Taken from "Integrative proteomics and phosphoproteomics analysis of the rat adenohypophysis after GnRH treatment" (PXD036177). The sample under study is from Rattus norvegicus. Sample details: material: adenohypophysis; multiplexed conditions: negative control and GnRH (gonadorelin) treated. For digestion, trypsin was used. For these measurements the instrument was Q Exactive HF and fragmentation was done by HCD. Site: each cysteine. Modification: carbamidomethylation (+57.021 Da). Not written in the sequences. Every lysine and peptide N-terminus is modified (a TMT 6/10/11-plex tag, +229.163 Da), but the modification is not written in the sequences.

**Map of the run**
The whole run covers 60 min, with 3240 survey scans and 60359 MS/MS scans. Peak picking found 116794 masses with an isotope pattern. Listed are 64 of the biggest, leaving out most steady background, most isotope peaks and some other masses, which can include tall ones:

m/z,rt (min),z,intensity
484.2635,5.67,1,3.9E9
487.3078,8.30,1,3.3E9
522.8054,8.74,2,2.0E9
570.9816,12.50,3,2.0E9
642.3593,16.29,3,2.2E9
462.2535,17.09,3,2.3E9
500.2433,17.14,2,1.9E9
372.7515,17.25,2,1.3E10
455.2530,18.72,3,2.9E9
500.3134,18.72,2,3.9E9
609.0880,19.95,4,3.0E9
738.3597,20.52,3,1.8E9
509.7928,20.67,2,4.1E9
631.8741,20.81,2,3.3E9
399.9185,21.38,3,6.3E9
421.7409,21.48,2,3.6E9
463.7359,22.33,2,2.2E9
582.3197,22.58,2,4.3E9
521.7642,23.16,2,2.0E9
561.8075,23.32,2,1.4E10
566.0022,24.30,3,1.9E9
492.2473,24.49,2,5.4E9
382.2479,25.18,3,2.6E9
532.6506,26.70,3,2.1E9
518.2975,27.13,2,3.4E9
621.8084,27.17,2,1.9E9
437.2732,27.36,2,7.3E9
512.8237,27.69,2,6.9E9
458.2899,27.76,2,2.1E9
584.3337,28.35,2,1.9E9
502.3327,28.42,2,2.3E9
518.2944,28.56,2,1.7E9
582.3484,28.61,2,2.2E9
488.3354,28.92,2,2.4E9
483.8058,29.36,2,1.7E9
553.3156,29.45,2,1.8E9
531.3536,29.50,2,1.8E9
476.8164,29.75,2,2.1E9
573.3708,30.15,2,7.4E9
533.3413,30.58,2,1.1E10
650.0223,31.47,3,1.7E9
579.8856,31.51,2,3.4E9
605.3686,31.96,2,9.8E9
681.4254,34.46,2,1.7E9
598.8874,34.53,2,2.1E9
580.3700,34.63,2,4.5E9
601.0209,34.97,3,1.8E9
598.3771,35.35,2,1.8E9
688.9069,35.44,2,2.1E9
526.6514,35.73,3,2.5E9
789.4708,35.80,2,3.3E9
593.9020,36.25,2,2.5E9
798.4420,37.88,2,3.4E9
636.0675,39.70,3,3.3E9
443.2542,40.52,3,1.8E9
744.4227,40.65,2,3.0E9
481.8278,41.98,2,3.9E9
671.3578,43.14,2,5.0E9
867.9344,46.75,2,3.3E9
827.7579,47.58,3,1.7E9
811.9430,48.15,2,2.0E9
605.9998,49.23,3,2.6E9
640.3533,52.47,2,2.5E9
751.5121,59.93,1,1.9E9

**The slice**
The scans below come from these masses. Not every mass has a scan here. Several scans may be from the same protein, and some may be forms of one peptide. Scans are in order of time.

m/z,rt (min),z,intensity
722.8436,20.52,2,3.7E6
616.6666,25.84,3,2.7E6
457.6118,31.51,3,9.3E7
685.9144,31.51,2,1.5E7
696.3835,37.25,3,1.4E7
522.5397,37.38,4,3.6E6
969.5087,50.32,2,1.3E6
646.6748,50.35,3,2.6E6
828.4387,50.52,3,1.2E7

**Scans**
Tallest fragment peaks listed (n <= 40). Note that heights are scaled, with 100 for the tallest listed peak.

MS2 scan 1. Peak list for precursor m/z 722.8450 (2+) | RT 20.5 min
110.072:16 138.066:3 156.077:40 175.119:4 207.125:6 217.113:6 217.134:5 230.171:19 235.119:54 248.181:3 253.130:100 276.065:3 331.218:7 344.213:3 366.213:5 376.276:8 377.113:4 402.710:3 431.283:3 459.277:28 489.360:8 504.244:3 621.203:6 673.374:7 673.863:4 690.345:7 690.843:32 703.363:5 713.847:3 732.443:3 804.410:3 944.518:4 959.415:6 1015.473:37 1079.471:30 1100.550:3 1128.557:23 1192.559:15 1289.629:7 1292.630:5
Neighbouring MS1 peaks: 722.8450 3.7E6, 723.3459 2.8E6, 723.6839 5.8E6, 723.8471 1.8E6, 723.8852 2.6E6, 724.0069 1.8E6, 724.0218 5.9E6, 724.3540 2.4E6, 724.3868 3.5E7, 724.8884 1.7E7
Ranked matches:
#1 TQPM[Oxidation]TCDLPH [probable]
#2 TQP[Oxidation]MTCDLPH [unlikely]
Too few site-determining ions to place the modification firmly.
From: Lutropin subunit beta (Lhb, P01230)
Annotated peaks (top candidate): 110.072 is H immonium, 138.066 is y1-H2O, 156.077 is y1, 230.171 is intact tag, 235.119 is y2-H2O, 253.130 is y2, 276.065 is int(CD), 331.218 is b1, 366.213 is y3, 377.113 is int(TCD), 431.283 is a2, 459.277 is b2, 621.203 is int(PM[Oxidation]TCD), 690.843 is prec-CH4SO(2+), 703.363 is b4, 713.847 is prec-H2O(2+), 804.410 is b5, 1015.473 is b7-CH4SO, 1079.471 is b7, 1128.557 is b8-CH4SO, 1192.559 is b8

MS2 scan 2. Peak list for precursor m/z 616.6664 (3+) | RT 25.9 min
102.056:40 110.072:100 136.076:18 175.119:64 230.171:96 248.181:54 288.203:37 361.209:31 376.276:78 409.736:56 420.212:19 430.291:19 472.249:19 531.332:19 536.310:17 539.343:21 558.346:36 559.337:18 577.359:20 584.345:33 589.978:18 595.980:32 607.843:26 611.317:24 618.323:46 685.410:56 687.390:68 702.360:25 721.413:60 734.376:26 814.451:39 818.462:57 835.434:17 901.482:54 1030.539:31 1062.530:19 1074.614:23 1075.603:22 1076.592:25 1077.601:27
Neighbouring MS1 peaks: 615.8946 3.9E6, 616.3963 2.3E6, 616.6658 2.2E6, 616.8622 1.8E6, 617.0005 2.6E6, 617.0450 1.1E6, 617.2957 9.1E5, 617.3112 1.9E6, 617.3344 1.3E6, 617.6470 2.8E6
Ranked matches:
#1 SLQEVDEPPQHALR [confident]
From: Phosphatidylethanolamine-binding protein 1 (Pebp1, P31044)
Annotated peaks: 102.056 is E immonium, 110.072 is H immonium, 175.119 is y1, 230.171 is intact tag, 288.203 is y2, 361.209 is y6(2+), 409.736 is y7(2+), 430.291 is b2, 558.346 is b3, 687.390 is b4, 721.413 is y6, 818.462 is y7, 901.482 is b6, 1030.539 is b7, 1062.530 is y9

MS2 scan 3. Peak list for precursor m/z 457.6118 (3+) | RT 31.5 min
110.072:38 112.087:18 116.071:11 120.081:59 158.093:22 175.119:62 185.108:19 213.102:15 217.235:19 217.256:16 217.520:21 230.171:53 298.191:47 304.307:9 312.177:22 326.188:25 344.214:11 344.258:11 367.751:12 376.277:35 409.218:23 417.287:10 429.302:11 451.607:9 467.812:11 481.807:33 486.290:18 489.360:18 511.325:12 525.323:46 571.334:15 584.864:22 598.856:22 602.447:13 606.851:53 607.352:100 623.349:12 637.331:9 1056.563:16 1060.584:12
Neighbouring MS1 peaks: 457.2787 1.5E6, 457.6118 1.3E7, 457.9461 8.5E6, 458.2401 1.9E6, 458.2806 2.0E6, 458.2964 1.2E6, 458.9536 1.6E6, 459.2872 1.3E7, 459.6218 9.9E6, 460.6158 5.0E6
Ranked matches:
#1 FKVESFR [confident]
From: Phosphatidylethanolamine-binding protein 1 (Pebp1, P31044)
Annotated peaks: 112.087 is R-NH3 immonium, 120.081 is F immonium, 158.093 is y1-NH3, 175.119 is y1, 230.171 is intact tag, 367.751 is b2(2+), 409.218 is y3, 417.287 is b3(2+), 451.607 is prec-H2O(3+), 481.807 is b4(2+), 525.323 is b5(2+), 598.856 is b6(2+), 637.331 is y5

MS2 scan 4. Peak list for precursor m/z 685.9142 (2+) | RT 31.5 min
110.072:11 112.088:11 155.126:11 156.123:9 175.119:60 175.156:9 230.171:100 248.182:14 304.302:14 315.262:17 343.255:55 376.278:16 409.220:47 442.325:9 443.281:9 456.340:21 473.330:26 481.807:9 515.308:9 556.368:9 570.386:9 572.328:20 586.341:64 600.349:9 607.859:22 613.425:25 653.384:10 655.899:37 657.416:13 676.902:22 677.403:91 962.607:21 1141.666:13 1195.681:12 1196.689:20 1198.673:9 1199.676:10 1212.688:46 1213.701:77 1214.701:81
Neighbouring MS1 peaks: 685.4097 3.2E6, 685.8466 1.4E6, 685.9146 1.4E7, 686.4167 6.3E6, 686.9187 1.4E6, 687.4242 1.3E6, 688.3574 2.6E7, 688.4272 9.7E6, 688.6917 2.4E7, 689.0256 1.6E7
Same neutral mass as scan 3, in a different charge state and at about the same time. The peaks in common include that scan's b4(2+), y1 and y3.
Ranked matches:
#1 FKVESFR [likely]
From: Phosphatidylethanolamine-binding protein 1 (Pebp1, P31044), if the peptide is right
Annotated peaks: 112.088 is R-NH3 immonium, 175.119 is y1, 230.171 is intact tag, 409.220 is y3, 481.807 is b4(2+), 676.902 is prec-H2O(2+), 677.403 is prec-NH3(2+), 962.607 is b4

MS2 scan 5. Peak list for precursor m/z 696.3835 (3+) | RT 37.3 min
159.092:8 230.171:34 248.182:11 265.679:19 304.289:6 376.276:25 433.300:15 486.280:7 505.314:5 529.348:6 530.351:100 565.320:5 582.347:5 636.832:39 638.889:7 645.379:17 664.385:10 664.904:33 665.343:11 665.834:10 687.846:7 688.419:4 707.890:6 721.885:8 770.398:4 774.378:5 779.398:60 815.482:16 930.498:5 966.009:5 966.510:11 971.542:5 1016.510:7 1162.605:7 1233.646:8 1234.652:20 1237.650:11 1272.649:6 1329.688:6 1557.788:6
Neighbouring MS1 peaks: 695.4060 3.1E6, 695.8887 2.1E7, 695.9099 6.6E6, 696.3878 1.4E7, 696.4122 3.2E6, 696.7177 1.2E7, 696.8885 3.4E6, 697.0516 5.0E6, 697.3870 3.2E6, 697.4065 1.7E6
Ranked matches:
#1 NRPSSISWDGLDPGK [confident]
From: Phosphatidylethanolamine-binding protein 1 (Pebp1, P31044)
Annotated peaks: 159.092 is W immonium, 230.171 is intact tag, 265.679 is y3(2+), 376.276 is y1, 433.300 is y2, 486.280 is b7(2+), 530.351 is y3, 636.832 is b9(2+), 645.379 is y4, 665.343 is b10(2+), 721.885 is b11(2+), 770.398 is b12-H2O(2+), 779.398 is b12(2+), 815.482 is y6, 971.542 is b7, 1272.649 is b9, 1329.688 is b10, 1557.788 is b12

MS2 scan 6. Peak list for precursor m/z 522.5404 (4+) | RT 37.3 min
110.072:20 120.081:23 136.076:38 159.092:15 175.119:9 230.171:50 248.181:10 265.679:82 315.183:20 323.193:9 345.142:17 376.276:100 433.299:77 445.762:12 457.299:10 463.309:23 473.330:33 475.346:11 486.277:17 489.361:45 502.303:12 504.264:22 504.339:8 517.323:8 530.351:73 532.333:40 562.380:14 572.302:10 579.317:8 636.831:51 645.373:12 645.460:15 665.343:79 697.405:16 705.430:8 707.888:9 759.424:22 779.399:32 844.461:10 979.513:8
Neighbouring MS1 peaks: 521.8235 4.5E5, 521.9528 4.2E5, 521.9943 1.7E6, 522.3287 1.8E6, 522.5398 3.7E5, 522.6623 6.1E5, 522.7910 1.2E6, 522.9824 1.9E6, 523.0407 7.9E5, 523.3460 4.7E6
Same neutral mass as scan 5, in a different charge state and at about the same time. Recurring here: that scan's b9(2+), b10(2+), b12(2+), y1, y2, y3, y3(2+) and y4.
Ranked matches:
#1 NRPSSISWDGLDPGK [confident]
From: Phosphatidylethanolamine-binding protein 1 (Pebp1, P31044)
Annotated peaks: 159.092 is W immonium, 230.171 is intact tag, 265.679 is y3(2+), 323.193 is y4(2+), 376.276 is y1, 433.299 is y2, 486.277 is b7(2+), 530.351 is y3, 579.317 is b8(2+), 636.831 is b9(2+), 645.373 is y4, 665.343 is b10(2+), 779.399 is b12(2+)

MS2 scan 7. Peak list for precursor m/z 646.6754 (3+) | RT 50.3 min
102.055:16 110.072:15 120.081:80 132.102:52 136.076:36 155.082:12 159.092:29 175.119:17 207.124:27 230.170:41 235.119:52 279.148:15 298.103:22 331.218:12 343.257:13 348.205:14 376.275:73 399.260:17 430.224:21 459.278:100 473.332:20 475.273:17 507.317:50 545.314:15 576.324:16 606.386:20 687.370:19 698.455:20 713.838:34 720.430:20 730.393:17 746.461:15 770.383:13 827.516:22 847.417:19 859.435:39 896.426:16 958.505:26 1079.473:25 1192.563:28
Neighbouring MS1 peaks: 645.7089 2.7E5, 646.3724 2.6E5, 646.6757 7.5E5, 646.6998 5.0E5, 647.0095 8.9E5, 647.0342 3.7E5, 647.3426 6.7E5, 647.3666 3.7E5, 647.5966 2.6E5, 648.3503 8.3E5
Against scan 1, this peptide measures about 493.33 Da heavier. The peaks in common include scan 1's b1, b2, b7 and b8. Shifted by that mass: scan 1's y2 to 746.461 (y7 here).
Ranked matches:
#1 TQPM[Oxidation]TCDLPHLPGLL [probable]
From: Lutropin subunit beta (Lhb, P01230)
Annotated peaks: 110.072 is H immonium, 132.102 is y1, 230.170 is intact tag, 331.218 is b1, 348.205 is int(LPH), 399.260 is y4, 459.278 is b2, 713.838 is b10(2+), 746.461 is y7, 770.383 is b11(2+), 847.417 is b13(2+), 1079.473 is b7, 1192.563 is b8

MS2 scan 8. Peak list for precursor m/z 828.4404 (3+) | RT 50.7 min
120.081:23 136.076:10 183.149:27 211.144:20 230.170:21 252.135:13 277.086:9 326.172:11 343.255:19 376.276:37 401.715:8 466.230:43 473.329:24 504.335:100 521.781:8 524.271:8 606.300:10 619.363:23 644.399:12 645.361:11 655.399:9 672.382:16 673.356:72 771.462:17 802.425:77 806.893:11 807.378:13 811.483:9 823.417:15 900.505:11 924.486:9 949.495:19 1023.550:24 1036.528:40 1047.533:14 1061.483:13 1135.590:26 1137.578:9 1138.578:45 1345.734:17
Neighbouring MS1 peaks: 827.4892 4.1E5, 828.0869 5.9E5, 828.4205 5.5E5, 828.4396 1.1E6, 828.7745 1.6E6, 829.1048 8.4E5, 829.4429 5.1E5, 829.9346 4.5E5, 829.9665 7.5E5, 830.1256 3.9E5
Ranked matches:
#1 LP[Oxidation]GCPPGVDPIVSFPVALSCR [likely]
From: Lutropin subunit beta (Lhb, P01230), if the peptide is right
Annotated peaks: 120.081 is F immonium, 183.149 is int(PI-CO), 211.144 is int(PI), 230.170 is intact tag, 252.135 is int(PPG), 326.172 is int(DPI), 343.255 is b1, 401.715 is y7(2+), 466.230 is int(PPGVD), 606.300 is y5, 645.361 is a4, 673.356 is b4, 802.425 is y7, 924.486 is b7, 949.495 is y8, 1023.550 is b8, 1036.528 is y9, 1135.590 is y10, 1138.578 is b9, 1345.734 is y12

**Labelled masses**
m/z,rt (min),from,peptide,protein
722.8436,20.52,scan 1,TQPM[Oxidation]TCDLPH (site uncertain),Lhb
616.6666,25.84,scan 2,SLQEVDEPPQHALR,Pebp1
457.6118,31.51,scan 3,FKVESFR,Pebp1
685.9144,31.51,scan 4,FKVESFR (uncertain),"Pebp1, if the peptide is right"
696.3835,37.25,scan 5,NRPSSISWDGLDPGK,Pebp1
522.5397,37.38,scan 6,NRPSSISWDGLDPGK,Pebp1
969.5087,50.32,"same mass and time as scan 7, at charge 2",TQPM[Oxidation]TCDLPHLPGLL,Lhb
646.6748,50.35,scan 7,TQPM[Oxidation]TCDLPHLPGLL,Lhb
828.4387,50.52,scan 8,LP[Oxidation]GCPPGVDPIVSFPVALSCR (uncertain),"Lhb, if the peptide is right"

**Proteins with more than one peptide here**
- Scans 1 and 7: 2 peptides of Lutropin subunit beta (Lhb, P01230). These scans cover residues 125-139 of its 141 residues. Scan 8 may belong here too.
- Scans 2, 3, 5 and 6: 3 peptides of Phosphatidylethanolamine-binding protein 1 (Pebp1, P31044). These scans cover residues 13-26, 48-62 and 149-155 of its 187 residues. Scan 4 may belong here too.